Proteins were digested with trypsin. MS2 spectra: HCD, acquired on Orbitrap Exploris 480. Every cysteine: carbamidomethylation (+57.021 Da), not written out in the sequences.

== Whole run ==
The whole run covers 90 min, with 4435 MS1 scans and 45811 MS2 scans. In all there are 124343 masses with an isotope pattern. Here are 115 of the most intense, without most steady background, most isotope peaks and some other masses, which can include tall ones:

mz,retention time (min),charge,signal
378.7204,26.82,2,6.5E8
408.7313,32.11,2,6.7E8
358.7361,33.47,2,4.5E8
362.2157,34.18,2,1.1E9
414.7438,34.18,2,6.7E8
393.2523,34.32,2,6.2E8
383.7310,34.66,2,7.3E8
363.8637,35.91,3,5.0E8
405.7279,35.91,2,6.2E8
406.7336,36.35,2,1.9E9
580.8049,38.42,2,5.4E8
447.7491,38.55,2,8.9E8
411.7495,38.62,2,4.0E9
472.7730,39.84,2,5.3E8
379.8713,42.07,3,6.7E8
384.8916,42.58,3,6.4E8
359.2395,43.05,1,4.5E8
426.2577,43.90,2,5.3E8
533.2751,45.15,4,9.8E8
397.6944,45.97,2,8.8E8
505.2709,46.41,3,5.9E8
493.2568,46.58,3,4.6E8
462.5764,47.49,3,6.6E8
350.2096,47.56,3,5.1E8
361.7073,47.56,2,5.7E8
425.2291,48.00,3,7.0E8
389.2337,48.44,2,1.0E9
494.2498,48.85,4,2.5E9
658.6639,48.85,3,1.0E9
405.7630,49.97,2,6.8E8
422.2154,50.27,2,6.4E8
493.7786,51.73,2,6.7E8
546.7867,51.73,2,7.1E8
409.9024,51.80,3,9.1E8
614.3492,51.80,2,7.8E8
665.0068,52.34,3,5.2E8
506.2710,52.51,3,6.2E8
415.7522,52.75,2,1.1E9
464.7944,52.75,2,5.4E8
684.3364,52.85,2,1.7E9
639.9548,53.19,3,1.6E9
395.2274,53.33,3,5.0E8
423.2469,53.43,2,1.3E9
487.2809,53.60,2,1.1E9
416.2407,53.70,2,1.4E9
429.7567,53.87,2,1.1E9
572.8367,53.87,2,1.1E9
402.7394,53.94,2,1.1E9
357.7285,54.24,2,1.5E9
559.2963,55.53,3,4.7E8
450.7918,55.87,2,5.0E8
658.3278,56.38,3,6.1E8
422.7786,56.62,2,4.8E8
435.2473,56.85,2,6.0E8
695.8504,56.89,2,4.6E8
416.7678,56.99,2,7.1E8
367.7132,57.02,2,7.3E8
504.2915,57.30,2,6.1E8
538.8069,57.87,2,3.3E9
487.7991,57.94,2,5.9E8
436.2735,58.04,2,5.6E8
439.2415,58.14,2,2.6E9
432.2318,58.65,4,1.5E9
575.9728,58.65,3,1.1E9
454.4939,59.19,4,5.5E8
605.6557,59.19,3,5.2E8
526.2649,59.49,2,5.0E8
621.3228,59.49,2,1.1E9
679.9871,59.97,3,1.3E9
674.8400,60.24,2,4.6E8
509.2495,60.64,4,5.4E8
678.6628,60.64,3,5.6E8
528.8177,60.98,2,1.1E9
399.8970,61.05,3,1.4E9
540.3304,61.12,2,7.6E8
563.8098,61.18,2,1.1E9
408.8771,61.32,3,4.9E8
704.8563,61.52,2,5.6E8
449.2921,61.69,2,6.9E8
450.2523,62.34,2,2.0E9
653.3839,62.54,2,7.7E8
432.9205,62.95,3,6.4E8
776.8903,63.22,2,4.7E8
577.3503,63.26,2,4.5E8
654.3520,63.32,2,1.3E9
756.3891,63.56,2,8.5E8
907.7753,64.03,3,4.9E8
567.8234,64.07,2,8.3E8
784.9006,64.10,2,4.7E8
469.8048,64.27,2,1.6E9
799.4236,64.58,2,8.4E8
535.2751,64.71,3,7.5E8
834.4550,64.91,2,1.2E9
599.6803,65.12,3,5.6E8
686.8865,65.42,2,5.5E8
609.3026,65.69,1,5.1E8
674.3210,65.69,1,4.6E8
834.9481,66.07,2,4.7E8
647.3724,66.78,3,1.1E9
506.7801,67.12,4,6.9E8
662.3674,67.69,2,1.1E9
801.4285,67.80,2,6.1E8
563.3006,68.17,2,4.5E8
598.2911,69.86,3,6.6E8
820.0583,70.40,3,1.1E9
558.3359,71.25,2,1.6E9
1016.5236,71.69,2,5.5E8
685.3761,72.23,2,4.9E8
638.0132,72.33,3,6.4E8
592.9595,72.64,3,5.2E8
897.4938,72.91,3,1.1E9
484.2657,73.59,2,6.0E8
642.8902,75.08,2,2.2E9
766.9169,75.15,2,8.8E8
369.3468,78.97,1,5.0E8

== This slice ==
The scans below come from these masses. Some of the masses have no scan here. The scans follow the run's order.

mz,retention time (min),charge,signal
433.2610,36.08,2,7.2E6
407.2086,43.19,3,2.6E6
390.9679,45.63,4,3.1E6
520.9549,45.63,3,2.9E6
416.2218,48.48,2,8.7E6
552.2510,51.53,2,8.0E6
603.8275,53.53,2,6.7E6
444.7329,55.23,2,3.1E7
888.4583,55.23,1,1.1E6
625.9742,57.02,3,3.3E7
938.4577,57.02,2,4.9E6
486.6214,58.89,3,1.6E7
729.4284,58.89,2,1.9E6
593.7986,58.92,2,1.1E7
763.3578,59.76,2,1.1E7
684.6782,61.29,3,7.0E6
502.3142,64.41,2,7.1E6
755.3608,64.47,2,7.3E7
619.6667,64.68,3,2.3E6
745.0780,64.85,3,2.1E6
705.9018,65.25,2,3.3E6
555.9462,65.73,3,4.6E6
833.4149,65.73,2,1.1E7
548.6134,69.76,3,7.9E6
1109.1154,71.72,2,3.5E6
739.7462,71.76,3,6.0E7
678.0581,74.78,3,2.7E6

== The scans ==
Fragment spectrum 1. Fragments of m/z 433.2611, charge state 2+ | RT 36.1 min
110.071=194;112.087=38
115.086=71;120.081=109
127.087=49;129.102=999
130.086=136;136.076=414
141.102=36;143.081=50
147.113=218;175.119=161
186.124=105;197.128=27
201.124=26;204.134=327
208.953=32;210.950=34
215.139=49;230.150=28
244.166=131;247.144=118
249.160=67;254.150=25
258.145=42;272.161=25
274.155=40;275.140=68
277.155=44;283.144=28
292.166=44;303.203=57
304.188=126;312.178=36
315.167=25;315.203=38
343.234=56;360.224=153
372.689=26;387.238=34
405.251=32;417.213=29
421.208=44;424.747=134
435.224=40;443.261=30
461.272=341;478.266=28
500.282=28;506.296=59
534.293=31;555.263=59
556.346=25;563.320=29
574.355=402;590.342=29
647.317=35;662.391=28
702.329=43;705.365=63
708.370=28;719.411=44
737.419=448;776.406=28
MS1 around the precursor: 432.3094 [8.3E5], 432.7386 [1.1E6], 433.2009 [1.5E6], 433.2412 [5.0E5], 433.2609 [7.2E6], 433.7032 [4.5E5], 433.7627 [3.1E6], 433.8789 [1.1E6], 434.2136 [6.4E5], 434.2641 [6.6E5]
Annotation: y1-H2O at 129.102, y7 at 737.419, imm. Y at 136.076, y6 at 574.355, y5 at 461.272, y2 at 204.134, y1 at 147.113, y4 at 360.224, y1-NH3 at 130.086, precursor-NH3 2+ at 424.747, y2-H2O at 186.124, b2-NH3 at 275.140, internal YI-CO at 249.160, b4 at 506.296, y3 at 303.203, internal IT at 215.139, b2 at 292.166, b7 at 719.411, internal YI at 277.155, internal TGV at 258.145, internal YITG at 435.224, b2-H2O at 274.155, b3-H2O at 387.238, b3 at 405.251, y5-H2O at 443.261, b5 at 563.320, b6 at 662.391, internal IT-H2O at 197.128, internal ITG at 272.161, internal ITG-H2O at 254.150, internal TGVG at 315.167, y6-H2O at 556.346
Call: KYITGVGK, confident, 99%

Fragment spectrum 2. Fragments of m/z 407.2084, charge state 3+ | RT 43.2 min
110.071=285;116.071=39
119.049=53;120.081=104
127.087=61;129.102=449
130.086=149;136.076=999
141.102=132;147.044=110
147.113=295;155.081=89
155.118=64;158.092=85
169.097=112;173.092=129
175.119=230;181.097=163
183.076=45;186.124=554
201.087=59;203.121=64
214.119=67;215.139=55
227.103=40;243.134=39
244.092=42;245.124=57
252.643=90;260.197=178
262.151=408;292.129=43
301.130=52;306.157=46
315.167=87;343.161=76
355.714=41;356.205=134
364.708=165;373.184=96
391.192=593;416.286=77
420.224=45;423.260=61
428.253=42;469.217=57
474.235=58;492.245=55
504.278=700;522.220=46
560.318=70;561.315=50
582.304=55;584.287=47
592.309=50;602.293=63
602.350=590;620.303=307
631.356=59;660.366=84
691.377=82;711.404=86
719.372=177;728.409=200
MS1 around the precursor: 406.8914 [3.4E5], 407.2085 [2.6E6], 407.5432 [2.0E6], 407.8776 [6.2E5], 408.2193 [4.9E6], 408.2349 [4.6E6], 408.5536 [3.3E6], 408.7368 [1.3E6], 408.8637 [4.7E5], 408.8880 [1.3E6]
Annotation: imm. Y at 136.076, y1-H2O at 129.102, y1 at 147.113, imm. H at 110.071, y6 at 728.409, y2 at 260.197, y6 2+ at 364.708, y1-NH3 at 130.086, y4 at 560.318, y3 at 423.260, y5 at 631.356, internal PAHY at 469.217, internal PAHYL at 582.304, internal PAH at 306.157, y7-H2O 2+ at 420.224, b2 at 292.129
Call: YQAEPAHYLK, confident, 99%

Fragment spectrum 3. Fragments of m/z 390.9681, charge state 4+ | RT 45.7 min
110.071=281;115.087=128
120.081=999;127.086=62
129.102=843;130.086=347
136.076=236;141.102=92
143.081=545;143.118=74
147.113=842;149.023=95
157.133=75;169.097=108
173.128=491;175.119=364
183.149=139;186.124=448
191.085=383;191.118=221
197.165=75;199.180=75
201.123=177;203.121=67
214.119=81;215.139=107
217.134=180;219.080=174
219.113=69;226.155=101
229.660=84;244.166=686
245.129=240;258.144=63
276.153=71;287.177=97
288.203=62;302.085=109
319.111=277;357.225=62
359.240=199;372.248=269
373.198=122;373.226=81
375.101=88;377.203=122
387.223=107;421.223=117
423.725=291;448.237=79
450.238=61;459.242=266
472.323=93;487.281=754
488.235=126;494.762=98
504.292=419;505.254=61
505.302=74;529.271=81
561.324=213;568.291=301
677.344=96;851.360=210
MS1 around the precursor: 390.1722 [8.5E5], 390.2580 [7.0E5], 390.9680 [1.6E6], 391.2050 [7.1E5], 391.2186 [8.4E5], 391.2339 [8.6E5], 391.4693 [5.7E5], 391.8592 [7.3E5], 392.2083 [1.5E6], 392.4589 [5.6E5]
Annotation: imm. F at 120.081, y1 at 175.119, y7 2+ at 423.725, y8 2+ at 459.242, y6 2+ at 373.198, b10 2+ at 494.762, b5 2+ at 287.177, y10-H2O 2+ at 529.271, b3 at 373.226, y8-H2O 2+ at 450.238
Call: FKPISAATGDEIRR, confident, 99%

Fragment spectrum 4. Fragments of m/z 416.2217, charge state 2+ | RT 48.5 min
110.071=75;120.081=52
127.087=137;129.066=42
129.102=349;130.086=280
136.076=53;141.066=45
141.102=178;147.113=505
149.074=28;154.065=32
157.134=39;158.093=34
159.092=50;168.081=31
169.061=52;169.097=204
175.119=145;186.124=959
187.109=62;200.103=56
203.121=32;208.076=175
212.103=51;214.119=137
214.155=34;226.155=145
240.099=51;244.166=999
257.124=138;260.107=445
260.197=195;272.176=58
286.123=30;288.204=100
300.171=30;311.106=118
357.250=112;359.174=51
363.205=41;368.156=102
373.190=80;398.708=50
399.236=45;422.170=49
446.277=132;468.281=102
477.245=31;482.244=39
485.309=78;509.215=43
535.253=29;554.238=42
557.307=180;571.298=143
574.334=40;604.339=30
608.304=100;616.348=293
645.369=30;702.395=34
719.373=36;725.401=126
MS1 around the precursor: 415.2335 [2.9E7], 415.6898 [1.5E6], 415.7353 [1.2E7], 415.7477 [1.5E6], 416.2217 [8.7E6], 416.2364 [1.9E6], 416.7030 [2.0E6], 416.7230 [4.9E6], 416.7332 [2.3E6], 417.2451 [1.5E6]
Annotation: y1 at 147.113, y1-H2O at 129.102, y1-NH3 at 130.086, y2 at 260.197, y4-NH3 at 557.307, internal GAQ at 257.124, y3 at 446.277, b4-H2O at 368.156, b2-H2O at 169.061, b3-H2O at 240.099, imm. W at 159.092, b5-H2O at 554.238, y4 at 574.334, y6 at 702.395, y5 at 645.369
Call: EGAQWLK, confident, 98%

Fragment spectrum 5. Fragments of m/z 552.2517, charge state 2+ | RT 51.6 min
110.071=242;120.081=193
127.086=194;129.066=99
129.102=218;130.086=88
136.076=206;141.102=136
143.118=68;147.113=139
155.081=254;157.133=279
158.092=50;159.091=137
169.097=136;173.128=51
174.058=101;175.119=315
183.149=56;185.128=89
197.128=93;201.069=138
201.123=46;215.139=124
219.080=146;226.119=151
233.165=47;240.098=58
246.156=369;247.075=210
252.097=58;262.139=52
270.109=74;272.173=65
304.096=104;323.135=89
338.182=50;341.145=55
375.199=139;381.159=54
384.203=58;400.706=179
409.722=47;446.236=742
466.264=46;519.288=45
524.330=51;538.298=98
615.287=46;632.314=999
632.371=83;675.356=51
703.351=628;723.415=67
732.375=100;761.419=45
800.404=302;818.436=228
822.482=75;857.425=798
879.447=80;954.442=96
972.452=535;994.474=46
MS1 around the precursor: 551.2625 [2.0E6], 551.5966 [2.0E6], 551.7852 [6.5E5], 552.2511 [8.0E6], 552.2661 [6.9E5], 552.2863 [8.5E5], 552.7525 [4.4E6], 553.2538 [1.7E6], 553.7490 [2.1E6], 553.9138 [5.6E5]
Annotation: y5 at 632.314, y8 at 857.425, y4 at 446.236, y6 at 703.351, y9 at 972.452, y2 at 246.156, y1 at 175.119, y7 at 800.404, internal GP at 155.081, b2 at 247.075, internal GP-CO at 127.086, y7 2+ at 400.706, internal GPA at 226.119, a2 at 219.080, y3 at 375.199, imm. W at 159.091, internal PA at 169.097, internal PA-CO at 141.102, b3 at 304.096, y9-H2O at 954.442, internal DGP at 270.109, internal DGPA at 341.145, y1-NH3 at 158.092, y5-NH3 at 615.287
Call: MDGPAWAEAR, confident, 99%

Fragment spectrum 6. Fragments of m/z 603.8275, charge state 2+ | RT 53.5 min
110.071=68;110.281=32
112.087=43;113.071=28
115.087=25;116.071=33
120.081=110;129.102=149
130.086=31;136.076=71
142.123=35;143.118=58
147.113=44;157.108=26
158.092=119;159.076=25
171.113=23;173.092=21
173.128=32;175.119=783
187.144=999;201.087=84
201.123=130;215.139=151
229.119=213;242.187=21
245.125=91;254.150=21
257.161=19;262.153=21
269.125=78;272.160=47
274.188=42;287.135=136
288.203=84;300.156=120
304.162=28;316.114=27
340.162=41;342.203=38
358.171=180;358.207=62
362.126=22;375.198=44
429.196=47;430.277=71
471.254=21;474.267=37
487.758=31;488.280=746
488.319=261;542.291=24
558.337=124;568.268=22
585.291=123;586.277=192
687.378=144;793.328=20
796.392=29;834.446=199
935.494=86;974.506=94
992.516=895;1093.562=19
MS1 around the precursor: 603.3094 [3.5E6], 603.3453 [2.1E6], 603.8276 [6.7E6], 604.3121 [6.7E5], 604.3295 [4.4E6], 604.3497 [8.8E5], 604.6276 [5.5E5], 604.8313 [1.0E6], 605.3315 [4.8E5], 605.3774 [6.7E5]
Annotation: a2 at 187.144, y9 at 992.516, y1 at 175.119, y7 at 834.446, b2 at 215.139, y6 at 687.378, y5 at 558.337, y1-NH3 at 158.092, imm. F at 120.081, y9-H2O at 974.506, y8 at 935.494, y4 at 430.277, internal IG-CO at 143.118, b3 at 272.160, imm. R-NH3 at 112.087, y2 at 274.188, y9-H2O 2+ at 487.758, y1-H2O at 157.108, internal GT at 159.076, internal IG at 171.113, b3-H2O at 254.150, y2-NH3 at 257.161
Call: TIGTFEQGVVR, confident, 99%

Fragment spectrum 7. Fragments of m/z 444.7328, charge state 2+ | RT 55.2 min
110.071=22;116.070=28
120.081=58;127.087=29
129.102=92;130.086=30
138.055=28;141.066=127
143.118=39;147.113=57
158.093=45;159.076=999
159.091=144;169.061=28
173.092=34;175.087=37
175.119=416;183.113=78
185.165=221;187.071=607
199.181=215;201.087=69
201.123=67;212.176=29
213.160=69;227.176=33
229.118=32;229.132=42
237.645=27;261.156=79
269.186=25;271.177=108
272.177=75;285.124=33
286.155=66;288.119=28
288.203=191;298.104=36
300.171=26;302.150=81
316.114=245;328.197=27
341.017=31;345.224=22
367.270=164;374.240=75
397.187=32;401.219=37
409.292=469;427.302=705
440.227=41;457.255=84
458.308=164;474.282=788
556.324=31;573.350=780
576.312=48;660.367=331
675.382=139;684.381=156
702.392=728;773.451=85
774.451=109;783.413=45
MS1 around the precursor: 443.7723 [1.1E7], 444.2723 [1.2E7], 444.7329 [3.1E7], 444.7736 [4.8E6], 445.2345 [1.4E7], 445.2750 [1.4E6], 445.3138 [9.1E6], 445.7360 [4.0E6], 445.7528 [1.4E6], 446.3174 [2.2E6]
Annotation: a2 at 159.076, y3 at 474.282, y4 at 573.350, y5 at 702.392, b2 at 187.071, y1 at 175.119, b3 at 316.114, y2 at 288.203, y5-H2O at 684.381, imm. W at 159.091, y2-NH3 at 271.177, y3-NH3 at 457.255, internal WI-CO at 272.177, internal AE at 201.087, internal EV-CO at 201.123, internal VW at 286.155, y1-NH3 at 158.093, b3-H2O at 298.104, internal AE-CO at 173.092, internal EV at 229.118, y4-NH3 at 556.324, b2-H2O at 169.061, a3 at 288.119, internal WI at 300.171
Call: DAEVWIR, fairly confident, 90%

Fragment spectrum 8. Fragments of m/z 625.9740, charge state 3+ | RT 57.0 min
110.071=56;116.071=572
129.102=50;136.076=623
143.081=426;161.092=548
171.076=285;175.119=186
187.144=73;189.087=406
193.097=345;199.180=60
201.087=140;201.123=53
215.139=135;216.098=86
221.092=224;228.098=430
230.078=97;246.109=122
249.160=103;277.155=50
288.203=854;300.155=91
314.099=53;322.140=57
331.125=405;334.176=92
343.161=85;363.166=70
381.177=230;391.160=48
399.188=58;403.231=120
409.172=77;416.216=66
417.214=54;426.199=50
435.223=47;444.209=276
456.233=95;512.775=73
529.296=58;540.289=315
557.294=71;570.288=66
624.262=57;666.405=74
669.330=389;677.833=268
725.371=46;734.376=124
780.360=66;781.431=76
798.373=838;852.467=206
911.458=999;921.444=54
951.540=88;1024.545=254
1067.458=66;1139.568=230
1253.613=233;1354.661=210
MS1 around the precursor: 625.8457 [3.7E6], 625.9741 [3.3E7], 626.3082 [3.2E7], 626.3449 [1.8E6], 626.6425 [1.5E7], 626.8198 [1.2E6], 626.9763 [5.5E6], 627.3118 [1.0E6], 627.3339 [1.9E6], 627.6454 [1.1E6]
Annotation: y7 at 911.458, y2 at 288.203, y6 at 798.373, imm. Y at 136.076, a2 at 161.092, b3-H2O at 228.098, b2 at 189.087, internal TND at 331.125, y5 at 669.330, internal GY-CO at 193.097, y4 at 540.289, b2-H2O at 171.076, internal LTND at 444.209, y11 2+ at 677.833, y8 at 1024.545, y10 at 1253.613, y9 at 1139.568, a4 at 381.177, internal GY at 221.092, y11 at 1354.661, y1 at 175.119, internal LT at 215.139, y12 2+ at 734.376, b3 at 246.109, y3 at 403.231, internal YL-CO at 249.160, internal ND at 230.078, y7 2+ at 456.233, internal GYL at 334.176, internal TN at 216.098, internal NDI at 343.161, b4 at 409.172, y8 2+ at 512.775, internal LT-CO at 187.144, y6-H2O at 780.360, y9 2+ at 570.288, internal TGY at 322.140, imm. H at 110.071, internal YL at 277.155, b4-H2O at 391.160, internal TGYL at 435.223, y12-H2O 2+ at 725.371
Call: STGYLTNDIIEEHDIR, confident, 99%

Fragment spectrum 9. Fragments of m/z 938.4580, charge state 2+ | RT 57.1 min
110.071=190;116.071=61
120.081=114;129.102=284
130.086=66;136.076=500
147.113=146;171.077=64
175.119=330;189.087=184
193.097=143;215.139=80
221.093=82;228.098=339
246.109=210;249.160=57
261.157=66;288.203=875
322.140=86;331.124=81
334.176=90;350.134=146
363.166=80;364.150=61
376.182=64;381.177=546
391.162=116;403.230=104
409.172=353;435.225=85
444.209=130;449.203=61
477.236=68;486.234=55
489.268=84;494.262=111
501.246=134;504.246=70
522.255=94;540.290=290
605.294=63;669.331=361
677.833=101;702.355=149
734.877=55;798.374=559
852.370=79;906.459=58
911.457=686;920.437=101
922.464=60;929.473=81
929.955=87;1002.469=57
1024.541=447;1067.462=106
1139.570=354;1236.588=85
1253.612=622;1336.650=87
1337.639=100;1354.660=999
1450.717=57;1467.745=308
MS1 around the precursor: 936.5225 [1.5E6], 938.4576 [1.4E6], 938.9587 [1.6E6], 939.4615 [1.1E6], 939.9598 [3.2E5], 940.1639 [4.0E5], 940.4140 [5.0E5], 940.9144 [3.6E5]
The same neutral mass as scan 8, at another charge and at about the same time. Recurring here: scan 8's y5, y6, y7, y8, y9, y10, y11 and y11 2+.
Annotation: y11 at 1354.660, y2 at 288.203, y7 at 911.457, y10 at 1253.612, y6 at 798.374, a4 at 381.177, imm. Y at 136.076, y8 at 1024.541, y5 at 669.331, y9 at 1139.570, b4 at 409.172, b3-H2O at 228.098, y1 at 175.119, y12 at 1467.745, y4 at 540.290, b3 at 246.109, imm. H at 110.071, b2 at 189.087, internal GY-CO at 193.097, internal LTND at 444.209, b4-H2O at 391.162, a5 at 494.262, y3 at 403.230, y11 2+ at 677.833, y11-NH3 at 1337.639, b5 at 522.255, internal GYL at 334.176, internal TGY at 322.140, internal TGYL at 435.225, y10-NH3 at 1236.588, internal GY at 221.093, internal TND at 331.124, internal LT at 215.139, b8 at 852.370, b5-H2O at 504.246, b2-H2O at 171.077, b6-H2O at 605.294, y12-NH3 at 1450.717
Call: STGYLTNDIIEEHDIR, confident, 99%

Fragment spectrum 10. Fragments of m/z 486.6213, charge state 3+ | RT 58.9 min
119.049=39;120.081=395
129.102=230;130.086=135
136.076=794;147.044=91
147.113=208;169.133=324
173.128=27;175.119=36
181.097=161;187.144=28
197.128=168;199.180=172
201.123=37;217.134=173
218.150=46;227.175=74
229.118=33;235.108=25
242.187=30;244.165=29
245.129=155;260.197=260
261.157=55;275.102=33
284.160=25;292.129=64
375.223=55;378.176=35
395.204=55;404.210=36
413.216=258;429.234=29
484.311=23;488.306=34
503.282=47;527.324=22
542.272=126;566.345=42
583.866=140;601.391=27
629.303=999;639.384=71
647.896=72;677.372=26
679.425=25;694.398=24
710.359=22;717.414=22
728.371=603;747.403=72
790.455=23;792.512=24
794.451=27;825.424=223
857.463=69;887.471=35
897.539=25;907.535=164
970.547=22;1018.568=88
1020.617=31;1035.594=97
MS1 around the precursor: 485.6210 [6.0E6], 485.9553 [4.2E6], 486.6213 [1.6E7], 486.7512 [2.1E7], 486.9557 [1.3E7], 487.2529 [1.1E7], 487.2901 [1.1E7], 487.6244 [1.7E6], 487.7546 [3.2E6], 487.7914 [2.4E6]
Annotation: imm. Y at 136.076, y2 at 260.197, y1-H2O at 129.102, y1 at 147.113, y10 2+ at 583.866, y1-NH3 at 130.086, y11 2+ at 647.896, y11-NH3 2+ at 639.384, b7 at 857.463, b2 at 292.129, y3 at 375.223, y4 at 488.306, b2-NH3 at 275.102, y2-H2O at 242.187, b7 2+ at 429.234, y5 at 601.391, y8 at 897.539, y9 2+ at 527.324, b8 at 970.547
Call: YQLRPAQIIDLK, confident, 99%
Probably co-isolated: FPVSFYGR (2+, m/z 486.75): y1 at 175.119, b2 at 245.129, y3 at 395.204, y4 at 542.272, y5 at 629.303, y6 at 728.371, y7 at 825.424

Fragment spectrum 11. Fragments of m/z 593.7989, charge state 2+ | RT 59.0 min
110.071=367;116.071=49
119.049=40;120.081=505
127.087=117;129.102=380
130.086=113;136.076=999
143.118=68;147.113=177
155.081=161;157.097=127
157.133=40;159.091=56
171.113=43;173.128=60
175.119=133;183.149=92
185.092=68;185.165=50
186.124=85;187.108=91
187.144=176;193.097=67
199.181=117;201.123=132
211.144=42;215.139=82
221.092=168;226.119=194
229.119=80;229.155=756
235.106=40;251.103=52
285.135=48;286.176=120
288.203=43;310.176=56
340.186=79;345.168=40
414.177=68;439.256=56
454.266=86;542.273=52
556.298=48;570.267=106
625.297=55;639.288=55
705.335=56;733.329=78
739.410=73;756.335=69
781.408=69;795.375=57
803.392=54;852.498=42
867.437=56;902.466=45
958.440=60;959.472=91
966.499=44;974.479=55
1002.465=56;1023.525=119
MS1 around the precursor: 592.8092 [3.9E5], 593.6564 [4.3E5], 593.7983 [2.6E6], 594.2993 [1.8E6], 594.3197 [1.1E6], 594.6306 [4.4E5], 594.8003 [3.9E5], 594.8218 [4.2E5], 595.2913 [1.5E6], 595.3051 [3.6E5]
Annotation: imm. Y at 136.076, y2 at 229.155, imm. F at 120.081, internal GV-CO at 129.102, imm. H at 110.071, internal PQ at 226.119, b2 at 221.092, internal VE-CO at 201.123, internal GV at 157.097, y9 at 1023.525, y4 at 454.266, internal VE at 229.119, y3-NH3 at 340.186, b6 at 733.329, internal EFH at 414.177, a2 at 193.097, b8 at 958.440, y7 at 867.437, a6 at 705.335, internal FH at 285.135, y8 at 966.499, y2-H2O at 211.144
Call: YGVEFHPQPI, confident, 99%

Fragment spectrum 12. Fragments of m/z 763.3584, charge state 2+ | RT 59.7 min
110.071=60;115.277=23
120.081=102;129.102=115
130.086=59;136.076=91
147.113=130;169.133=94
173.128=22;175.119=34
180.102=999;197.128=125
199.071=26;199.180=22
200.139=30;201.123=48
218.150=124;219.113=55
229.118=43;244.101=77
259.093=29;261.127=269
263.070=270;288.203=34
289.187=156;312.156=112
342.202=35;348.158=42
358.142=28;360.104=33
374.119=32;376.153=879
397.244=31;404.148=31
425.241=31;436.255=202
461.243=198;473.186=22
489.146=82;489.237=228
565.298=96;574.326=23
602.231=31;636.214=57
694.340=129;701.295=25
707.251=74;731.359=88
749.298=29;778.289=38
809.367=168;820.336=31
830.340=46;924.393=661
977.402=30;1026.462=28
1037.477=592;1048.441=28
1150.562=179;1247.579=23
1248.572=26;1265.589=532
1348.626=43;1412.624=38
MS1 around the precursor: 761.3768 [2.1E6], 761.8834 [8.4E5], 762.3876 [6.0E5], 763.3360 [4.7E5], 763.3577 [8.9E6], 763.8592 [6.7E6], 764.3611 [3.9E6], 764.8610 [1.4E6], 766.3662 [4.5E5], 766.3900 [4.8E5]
Annotation: b3 at 376.153, y8 at 924.393, y9 at 1037.477, y11 at 1265.589, internal M(ox)D at 263.070, b2 at 261.127, b4 at 489.237, y4 at 436.255, a4 at 461.243, y10 at 1150.562, y7 at 809.367, y3 at 289.187, y1 at 147.113, y6 at 694.340, b2-CH4SO at 197.128, y2 at 218.150, y1-H2O at 129.102, b3-CH4SO at 312.156, imm. F at 120.081, y5 at 565.298, precursor-CH4SO 2+ at 731.359, internal DDEE at 489.146, y1-NH3 at 130.086, internal FA at 219.113, y2-NH3 at 201.123, y12-CH4SO at 1348.626, internal DL at 229.118, a3 at 348.158, y12 at 1412.624, internal DLI at 342.202, internal DDE at 360.104, internal DEE at 374.119, b4-CH4SO at 425.241, y2-H2O at 200.139, internal EE at 259.093, b3-H2O at 358.142, b9-CH4SO at 1026.462, y11-NH3 at 1248.572, y11-H2O at 1247.579, internal IDDE at 473.186
Call: IM(ox)DLIDDEEFAAK, confident, 99%

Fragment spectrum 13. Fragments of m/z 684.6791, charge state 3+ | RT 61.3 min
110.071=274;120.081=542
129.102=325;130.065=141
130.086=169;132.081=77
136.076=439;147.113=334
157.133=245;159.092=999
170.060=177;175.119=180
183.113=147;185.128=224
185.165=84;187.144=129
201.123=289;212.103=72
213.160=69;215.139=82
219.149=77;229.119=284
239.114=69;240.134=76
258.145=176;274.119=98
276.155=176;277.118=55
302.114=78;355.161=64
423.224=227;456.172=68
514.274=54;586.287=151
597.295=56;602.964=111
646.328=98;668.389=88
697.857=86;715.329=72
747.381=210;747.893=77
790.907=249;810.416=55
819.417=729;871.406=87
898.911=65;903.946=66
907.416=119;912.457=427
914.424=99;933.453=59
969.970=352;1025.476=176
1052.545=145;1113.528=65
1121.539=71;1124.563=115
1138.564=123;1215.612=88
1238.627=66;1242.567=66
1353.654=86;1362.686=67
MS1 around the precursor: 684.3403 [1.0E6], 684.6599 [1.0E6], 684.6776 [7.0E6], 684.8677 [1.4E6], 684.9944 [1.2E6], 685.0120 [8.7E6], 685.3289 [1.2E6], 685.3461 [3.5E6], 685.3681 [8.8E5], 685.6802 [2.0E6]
Annotation: imm. W at 159.092, y14 2+ at 819.417, imm. F at 120.081, imm. Y at 136.076, y15 2+ at 912.457, y16 2+ at 969.970, y1 at 147.113, y1-H2O at 129.102, a2 at 201.123, b2 at 229.119, y13 2+ at 790.907, internal IA-CO at 157.133, y3 at 423.224, internal IA at 185.128, y2-H2O at 258.145, y2 at 276.155, y1-NH3 at 130.086, y4 at 586.287, y9 at 1124.563, y7 at 914.424, internal DW-CO at 274.119, y11 2+ at 697.857, internal DW at 302.114, y5 at 715.329, y15-NH3 2+ at 903.946, internal FE at 277.118, y14-H2O 2+ at 810.416
Call: IDWGSVNRPIAQEYFEK, confident, 99%

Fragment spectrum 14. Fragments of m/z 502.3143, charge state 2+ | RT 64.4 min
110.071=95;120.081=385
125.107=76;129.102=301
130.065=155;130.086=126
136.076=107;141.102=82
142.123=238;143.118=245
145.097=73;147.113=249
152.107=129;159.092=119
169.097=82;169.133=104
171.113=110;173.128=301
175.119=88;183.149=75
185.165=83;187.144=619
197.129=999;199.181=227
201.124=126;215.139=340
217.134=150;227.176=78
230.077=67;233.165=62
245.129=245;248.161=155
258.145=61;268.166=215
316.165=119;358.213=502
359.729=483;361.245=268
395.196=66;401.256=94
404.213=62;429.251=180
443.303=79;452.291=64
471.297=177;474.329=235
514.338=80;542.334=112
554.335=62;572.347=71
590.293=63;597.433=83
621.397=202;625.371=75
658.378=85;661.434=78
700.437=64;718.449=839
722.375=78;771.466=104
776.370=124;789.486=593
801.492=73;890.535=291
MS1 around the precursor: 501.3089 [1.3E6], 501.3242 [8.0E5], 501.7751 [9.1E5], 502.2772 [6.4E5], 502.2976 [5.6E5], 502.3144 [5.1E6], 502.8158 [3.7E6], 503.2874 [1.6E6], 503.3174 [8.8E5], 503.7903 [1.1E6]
Annotation: b2-H2O at 197.129, y6 at 718.449, a2 at 187.144, y7 at 789.486, internal PFL at 358.213, y6 2+ at 359.729, imm. F at 120.081, b2 at 215.139, y1-H2O at 129.102, y8 at 890.535, y3 at 361.245, y1 at 147.113, internal PF at 245.129, y4 at 474.329, internal LL-CO at 199.181, b3-H2O at 268.166, y5 at 621.397, internal APFL at 429.251, internal PFLL at 471.297, y2 at 248.161, internal PF-CO at 217.134, y1-NH3 at 130.086, internal APF at 316.165, internal AP-CO at 141.102, internal AP at 169.097, internal LL at 227.176, b6-H2O at 625.371, internal PFLLT at 572.347, y6-H2O at 700.437
Call: LTAPFLLTK, confident, 99%

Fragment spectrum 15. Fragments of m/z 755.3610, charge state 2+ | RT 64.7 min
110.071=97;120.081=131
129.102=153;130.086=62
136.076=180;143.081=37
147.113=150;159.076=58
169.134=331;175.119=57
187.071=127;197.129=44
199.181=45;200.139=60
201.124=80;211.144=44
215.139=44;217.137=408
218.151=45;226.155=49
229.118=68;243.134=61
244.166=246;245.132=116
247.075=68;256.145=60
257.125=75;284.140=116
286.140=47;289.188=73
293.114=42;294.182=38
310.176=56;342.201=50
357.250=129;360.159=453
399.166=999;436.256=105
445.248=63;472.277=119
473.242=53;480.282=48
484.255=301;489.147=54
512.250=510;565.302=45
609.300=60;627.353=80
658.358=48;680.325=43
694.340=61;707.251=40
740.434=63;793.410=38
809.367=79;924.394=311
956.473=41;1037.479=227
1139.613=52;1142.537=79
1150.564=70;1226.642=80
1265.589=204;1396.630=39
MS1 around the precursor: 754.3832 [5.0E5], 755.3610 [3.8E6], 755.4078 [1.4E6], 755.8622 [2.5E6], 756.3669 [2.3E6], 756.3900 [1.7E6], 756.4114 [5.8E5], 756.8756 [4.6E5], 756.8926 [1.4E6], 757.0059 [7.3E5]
Against scan 12, this peptide measures about 15.99 Da lighter. Recurring here: scan 12's y4, y5, y6, y7, y8, y9, y10 and y11. Shifted by that mass: that scan's b2 to 245.132, b3 to 360.159, b4 to 473.242, y12 to 1396.630.
Annotation: b3 at 360.159, a2 at 217.137, y8 at 924.394, y9 at 1037.479, y11 at 1265.589, y1-H2O at 129.102, y1 at 147.113, imm. F at 120.081, b2 at 245.132, y4 at 436.256, y2-NH3 at 201.124, y7 at 809.367, y3 at 289.188, y10 at 1150.564, a4 at 445.248, y1-NH3 at 130.086, y6 at 694.340, y2-H2O at 200.139, internal DDEE at 489.147, b4 at 473.242, internal DLI at 342.201, y2 at 218.151, y5 at 565.302, y12 at 1396.630
Call: IMDLIDDEEFAAK, confident, 99%

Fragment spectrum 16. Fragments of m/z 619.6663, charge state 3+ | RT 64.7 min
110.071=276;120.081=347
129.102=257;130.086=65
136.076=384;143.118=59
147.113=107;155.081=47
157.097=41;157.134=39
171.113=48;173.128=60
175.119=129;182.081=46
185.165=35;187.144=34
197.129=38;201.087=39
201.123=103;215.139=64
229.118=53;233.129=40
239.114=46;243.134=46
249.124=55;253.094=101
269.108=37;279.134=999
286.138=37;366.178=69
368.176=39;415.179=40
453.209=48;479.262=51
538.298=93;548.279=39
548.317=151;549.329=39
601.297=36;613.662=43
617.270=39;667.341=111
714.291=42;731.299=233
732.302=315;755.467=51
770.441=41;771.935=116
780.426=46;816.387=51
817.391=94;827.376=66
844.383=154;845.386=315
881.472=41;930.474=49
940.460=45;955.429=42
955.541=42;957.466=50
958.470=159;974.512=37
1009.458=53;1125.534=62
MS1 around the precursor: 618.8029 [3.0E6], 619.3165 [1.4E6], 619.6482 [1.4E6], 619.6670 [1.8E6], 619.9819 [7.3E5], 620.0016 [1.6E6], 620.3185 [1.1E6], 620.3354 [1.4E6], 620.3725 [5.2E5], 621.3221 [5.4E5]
Annotation: imm. Y at 136.076, y4 at 548.317, y1 at 175.119, y13 2+ at 771.935, b9-NH3 at 1009.458, precursor-H2O 3+ at 613.662
Call: QADPERLTDLAVPYLR, tentative, 40%

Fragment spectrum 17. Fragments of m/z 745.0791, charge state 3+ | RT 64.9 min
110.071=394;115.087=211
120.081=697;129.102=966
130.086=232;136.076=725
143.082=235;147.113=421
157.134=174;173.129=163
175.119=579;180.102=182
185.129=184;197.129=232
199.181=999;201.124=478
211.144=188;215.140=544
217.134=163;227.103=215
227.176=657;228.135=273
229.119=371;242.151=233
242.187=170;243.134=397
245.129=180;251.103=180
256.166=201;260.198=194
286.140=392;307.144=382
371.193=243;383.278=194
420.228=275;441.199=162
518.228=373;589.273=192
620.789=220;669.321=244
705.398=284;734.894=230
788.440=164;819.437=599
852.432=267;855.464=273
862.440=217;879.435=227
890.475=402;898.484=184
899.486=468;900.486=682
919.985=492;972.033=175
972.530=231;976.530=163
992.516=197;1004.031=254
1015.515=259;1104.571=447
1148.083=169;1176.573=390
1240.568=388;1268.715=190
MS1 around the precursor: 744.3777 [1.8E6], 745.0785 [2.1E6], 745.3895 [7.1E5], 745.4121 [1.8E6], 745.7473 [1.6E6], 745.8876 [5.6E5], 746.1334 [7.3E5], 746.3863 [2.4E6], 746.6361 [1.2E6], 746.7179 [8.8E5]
Annotation: a2 at 199.181, y1-H2O at 129.102, imm. F at 120.081, b2 at 227.176, y1 at 147.113, y11-NH3 at 1176.573, y2 at 307.144, y6 at 705.398, y3 at 420.228, y7 at 852.432, y18 2+ at 1004.031, y1-NH3 at 130.086, y18-CH4SO 2+ isotope at 972.530, b12 at 1268.715, y18-CH4SO 2+ at 972.033, y7-CH4SO at 788.440
Call: LLLQTRPAFGGNIM(ox)ATILCK, fairly confident, 90%

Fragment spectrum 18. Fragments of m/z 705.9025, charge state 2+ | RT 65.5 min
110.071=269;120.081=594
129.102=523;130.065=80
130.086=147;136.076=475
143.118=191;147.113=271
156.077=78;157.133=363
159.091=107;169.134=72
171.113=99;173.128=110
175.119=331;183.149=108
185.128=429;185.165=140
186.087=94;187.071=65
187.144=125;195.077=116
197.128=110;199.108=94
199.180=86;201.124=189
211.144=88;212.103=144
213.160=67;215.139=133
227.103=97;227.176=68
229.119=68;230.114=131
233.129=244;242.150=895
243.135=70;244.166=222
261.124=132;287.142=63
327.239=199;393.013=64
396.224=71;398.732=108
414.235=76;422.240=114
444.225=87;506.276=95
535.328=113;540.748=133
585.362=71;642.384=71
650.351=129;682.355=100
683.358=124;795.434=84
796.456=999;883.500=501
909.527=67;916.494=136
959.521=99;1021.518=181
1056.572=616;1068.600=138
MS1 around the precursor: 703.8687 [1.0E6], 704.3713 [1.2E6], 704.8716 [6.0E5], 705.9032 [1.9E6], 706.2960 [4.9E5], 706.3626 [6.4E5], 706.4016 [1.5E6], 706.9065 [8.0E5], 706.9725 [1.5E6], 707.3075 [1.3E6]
Annotation: y8 at 796.456, b3 at 242.150, y10 at 1056.572, y1-H2O at 129.102, imm. Y at 136.076, b2 at 185.128, a2 at 157.133, y1 at 147.113, y1-NH3 at 130.086, internal PGG at 212.103, internal PGGPI at 422.240, internal PGGPII at 535.328, y8 2+ at 398.732, y9 at 959.521, y5 at 585.362, y6 at 642.384
Call: ALGLPYPGGPIIDK, confident, 99%

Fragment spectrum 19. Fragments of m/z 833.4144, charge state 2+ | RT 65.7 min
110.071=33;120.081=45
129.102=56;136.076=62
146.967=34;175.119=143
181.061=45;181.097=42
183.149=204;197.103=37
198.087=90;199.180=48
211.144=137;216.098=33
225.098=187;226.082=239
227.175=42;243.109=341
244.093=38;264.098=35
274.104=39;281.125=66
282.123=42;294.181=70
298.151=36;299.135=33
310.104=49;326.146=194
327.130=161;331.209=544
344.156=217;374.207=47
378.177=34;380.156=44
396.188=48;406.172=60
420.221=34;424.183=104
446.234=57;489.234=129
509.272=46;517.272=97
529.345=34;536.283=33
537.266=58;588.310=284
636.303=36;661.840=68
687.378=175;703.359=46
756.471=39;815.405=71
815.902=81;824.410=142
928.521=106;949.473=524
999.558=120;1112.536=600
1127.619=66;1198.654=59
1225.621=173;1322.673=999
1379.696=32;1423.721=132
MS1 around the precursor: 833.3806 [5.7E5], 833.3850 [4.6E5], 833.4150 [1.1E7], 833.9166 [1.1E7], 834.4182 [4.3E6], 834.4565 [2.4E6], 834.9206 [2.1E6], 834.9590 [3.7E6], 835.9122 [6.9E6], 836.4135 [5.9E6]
Annotation: y12 at 1322.673, y10 at 1112.536, y3 at 331.209, y9 at 949.473, b2 at 243.109, y6 at 588.310, b2-NH3 at 226.082, b3 at 344.156, internal PL-CO at 183.149, b3-H2O at 326.146, b2-H2O at 225.098, y7 at 687.378, y11 at 1225.621, b3-NH3 at 327.130, y1 at 175.119, precursor-H2O 2+ at 824.410, internal PL at 211.144, y13 at 1423.721, internal PLYD at 489.234, b4-NH3 at 424.183, y5 at 517.272, internal NT-H2O at 198.087, y12 2+ at 661.840, imm. Y at 136.076, b5-NH3 at 537.266, y4 at 446.234, internal PLY at 374.207, y13-H2O 2+ at 703.359, imm. F at 120.081, internal ADG at 244.093, internal PLYDF at 636.303, internal NT at 216.098, b5-H2O at 536.283
Call: QNTPLYDFVAADGVR, confident, 99%

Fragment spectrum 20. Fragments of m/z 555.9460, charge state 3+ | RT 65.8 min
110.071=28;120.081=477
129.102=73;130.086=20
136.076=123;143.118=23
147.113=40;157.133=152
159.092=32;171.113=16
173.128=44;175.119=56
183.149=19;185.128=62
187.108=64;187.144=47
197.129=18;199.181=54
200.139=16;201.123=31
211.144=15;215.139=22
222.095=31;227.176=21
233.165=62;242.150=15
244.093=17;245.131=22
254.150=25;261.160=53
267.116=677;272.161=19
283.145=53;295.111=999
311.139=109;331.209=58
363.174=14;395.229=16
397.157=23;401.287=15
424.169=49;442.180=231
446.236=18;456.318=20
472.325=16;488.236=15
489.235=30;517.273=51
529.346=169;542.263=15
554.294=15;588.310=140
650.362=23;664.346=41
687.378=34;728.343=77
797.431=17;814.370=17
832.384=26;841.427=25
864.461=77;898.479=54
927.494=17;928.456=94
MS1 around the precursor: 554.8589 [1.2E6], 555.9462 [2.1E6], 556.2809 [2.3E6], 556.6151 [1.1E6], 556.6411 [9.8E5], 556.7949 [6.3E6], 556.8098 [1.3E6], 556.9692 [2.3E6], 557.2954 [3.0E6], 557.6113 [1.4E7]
Same neutral mass as scan 19, at another charge and at about the same time. Recurring here: that scan's y1, y3, y4, y5, y6 and y7.
Annotation: imm. F at 120.081, y6 at 588.310, imm. Y at 136.076, y3 at 331.209, y1 at 175.119, y5 at 517.273, y7 at 687.378, internal PLYD at 489.235, b7 at 832.384, y4 at 446.236, internal ADG at 244.093, b7-H2O at 814.370, internal VAA at 242.150, b5 at 554.294
Call: QNTPLYDFVAADGVR, confident, 99%

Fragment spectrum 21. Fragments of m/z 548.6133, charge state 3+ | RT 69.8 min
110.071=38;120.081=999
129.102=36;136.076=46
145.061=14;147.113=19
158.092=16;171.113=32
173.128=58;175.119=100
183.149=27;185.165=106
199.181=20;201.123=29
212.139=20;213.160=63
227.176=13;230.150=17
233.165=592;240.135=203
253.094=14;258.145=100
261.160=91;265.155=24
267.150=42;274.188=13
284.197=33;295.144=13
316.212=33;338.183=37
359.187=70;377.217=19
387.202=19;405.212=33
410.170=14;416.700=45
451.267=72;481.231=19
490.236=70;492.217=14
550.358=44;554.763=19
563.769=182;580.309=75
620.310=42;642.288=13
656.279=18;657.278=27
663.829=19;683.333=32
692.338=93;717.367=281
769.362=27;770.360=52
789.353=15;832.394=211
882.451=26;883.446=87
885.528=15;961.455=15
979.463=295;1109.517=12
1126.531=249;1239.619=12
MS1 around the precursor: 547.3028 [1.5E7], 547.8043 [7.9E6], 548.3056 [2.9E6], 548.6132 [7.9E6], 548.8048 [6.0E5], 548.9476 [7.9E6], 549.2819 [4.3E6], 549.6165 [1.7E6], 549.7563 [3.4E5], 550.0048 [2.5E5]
Annotation: imm. F at 120.081, a2 at 233.165, y7 at 979.463, y5 at 717.367, y8 at 1126.531, y6 at 832.394, internal IGS-H2O at 240.135, y8 2+ at 563.769, y1 at 175.119, internal IGS at 258.145, y11 2+ at 692.338, b2 at 261.160, y4 at 580.309, y3 at 451.267, y7 2+ at 490.236, y5 2+ at 359.187, internal SI-CO at 173.128, imm. Y at 136.076, y6 2+ at 416.700, internal FF-CO at 267.150, y9 2+ at 620.310, imm. H at 110.071, y2 at 338.183, b4 at 405.212, y11-H2O 2+ at 683.333, internal IG at 171.113, internal SI at 201.123, y7-H2O 2+ at 481.231, b4-H2O at 387.202, y10 2+ at 663.829, a4 at 377.217, y8-H2O 2+ at 554.763, y1-NH3 at 158.092, y7-H2O at 961.455, internal DH at 253.094, internal FFD at 410.170, internal GS at 145.061, internal FF at 295.144, y9 at 1239.619
Call: FIGSIFFDHELYR, confident, 99%

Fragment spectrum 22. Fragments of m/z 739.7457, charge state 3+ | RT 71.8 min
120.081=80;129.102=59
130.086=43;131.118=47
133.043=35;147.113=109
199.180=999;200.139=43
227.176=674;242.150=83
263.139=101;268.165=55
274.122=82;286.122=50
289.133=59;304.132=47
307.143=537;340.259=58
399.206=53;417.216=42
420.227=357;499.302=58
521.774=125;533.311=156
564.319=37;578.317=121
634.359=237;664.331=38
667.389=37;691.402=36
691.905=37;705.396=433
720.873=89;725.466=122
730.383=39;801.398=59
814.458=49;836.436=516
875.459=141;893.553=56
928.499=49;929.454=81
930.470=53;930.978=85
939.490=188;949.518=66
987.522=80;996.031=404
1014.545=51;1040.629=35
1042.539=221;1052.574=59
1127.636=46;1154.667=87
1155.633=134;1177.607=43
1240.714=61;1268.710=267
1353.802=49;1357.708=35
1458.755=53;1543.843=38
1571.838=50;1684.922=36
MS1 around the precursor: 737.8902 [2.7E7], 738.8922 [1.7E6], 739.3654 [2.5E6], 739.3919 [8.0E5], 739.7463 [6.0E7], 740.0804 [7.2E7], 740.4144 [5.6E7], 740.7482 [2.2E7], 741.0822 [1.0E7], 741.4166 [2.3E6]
Against scan 17, the neutral mass is about 16.00 Da lighter. Recurring here: that scan's b2, b12, y1, y2, y3 and y6. Shifted by that mass, divided by the ion's charge: that scan's y7 to 836.436, y18 2+ to 996.031.
Annotation: a2 at 199.180, b2 at 227.176, y2 at 307.143, y7 at 836.436, y6 at 705.396, y18 2+ at 996.031, y3 at 420.227, b12 at 1268.710, y5 at 634.359, y17 2+ at 939.490, y4 at 533.311, y16 2+ at 875.459, b6 at 725.466, y1 at 147.113, b11 at 1154.667, y17-NH3 2+ at 930.978, internal LQ at 242.150, internal LC at 274.122, y18-NH3 2+ at 987.522, imm. F at 120.081, y8 at 949.518, a12 at 1240.714, y19 2+ at 1052.574, y1-H2O at 129.102, y2-H2O at 289.133, internal LQTR at 499.302, b3 at 340.259, b8 at 893.553, internal MAT-H2O at 286.122, internal MAT at 304.132, y1-NH3 at 130.086, y11 at 1177.607, internal IMAT at 417.216, b13 2+ isotope at 691.905, b13 2+ at 691.402, b16 at 1684.922, imm. C(cam) at 133.043, b9 at 1040.629
Call: LLLQTRPAFGGNIMATILCK, confident, 99%

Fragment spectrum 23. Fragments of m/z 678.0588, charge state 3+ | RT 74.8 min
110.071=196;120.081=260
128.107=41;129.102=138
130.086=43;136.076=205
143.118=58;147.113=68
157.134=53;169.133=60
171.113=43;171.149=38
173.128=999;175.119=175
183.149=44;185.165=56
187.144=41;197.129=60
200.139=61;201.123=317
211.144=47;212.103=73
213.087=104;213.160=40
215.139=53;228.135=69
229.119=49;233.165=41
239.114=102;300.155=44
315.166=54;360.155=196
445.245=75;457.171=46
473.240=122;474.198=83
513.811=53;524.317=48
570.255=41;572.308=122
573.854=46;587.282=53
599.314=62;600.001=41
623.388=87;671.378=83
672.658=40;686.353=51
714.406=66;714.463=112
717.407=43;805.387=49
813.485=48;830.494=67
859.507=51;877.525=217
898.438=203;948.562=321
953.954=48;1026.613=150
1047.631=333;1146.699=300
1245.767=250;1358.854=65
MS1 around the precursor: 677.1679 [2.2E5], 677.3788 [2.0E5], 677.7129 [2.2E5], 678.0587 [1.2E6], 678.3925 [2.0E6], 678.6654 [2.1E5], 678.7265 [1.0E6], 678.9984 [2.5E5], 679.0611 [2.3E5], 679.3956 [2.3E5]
Annotation: none
Call: no reliable match

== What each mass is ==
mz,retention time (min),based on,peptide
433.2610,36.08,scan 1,KYITGVGK
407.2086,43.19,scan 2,YQAEPAHYLK
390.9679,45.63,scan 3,FKPISAATGDEIRR
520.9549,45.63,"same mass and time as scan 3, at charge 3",FKPISAATGDEIRR
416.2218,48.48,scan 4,EGAQWLK
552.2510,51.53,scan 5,MDGPAWAEAR
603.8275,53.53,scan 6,TIGTFEQGVVR
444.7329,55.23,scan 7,DAEVWIR
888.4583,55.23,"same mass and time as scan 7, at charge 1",DAEVWIR
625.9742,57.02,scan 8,STGYLTNDIIEEHDIR
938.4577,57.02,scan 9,STGYLTNDIIEEHDIR
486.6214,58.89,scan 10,YQLRPAQIIDLK
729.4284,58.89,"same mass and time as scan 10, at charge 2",YQLRPAQIIDLK
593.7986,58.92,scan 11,YGVEFHPQPI
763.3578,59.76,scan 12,IM(ox)DLIDDEEFAAK
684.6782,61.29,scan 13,IDWGSVNRPIAQEYFEK
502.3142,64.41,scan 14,LTAPFLLTK
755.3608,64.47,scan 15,IMDLIDDEEFAAK
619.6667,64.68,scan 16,QADPERLTDLAVPYLR (only a guess)
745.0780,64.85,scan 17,LLLQTRPAFGGNIM(ox)ATILCK
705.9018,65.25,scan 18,ALGLPYPGGPIIDK
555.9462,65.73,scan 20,QNTPLYDFVAADGVR
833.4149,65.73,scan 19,QNTPLYDFVAADGVR
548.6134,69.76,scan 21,FIGSIFFDHELYR
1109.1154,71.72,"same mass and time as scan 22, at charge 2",LLLQTRPAFGGNIMATILCK
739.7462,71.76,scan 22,LLLQTRPAFGGNIMATILCK
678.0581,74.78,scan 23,unlabelled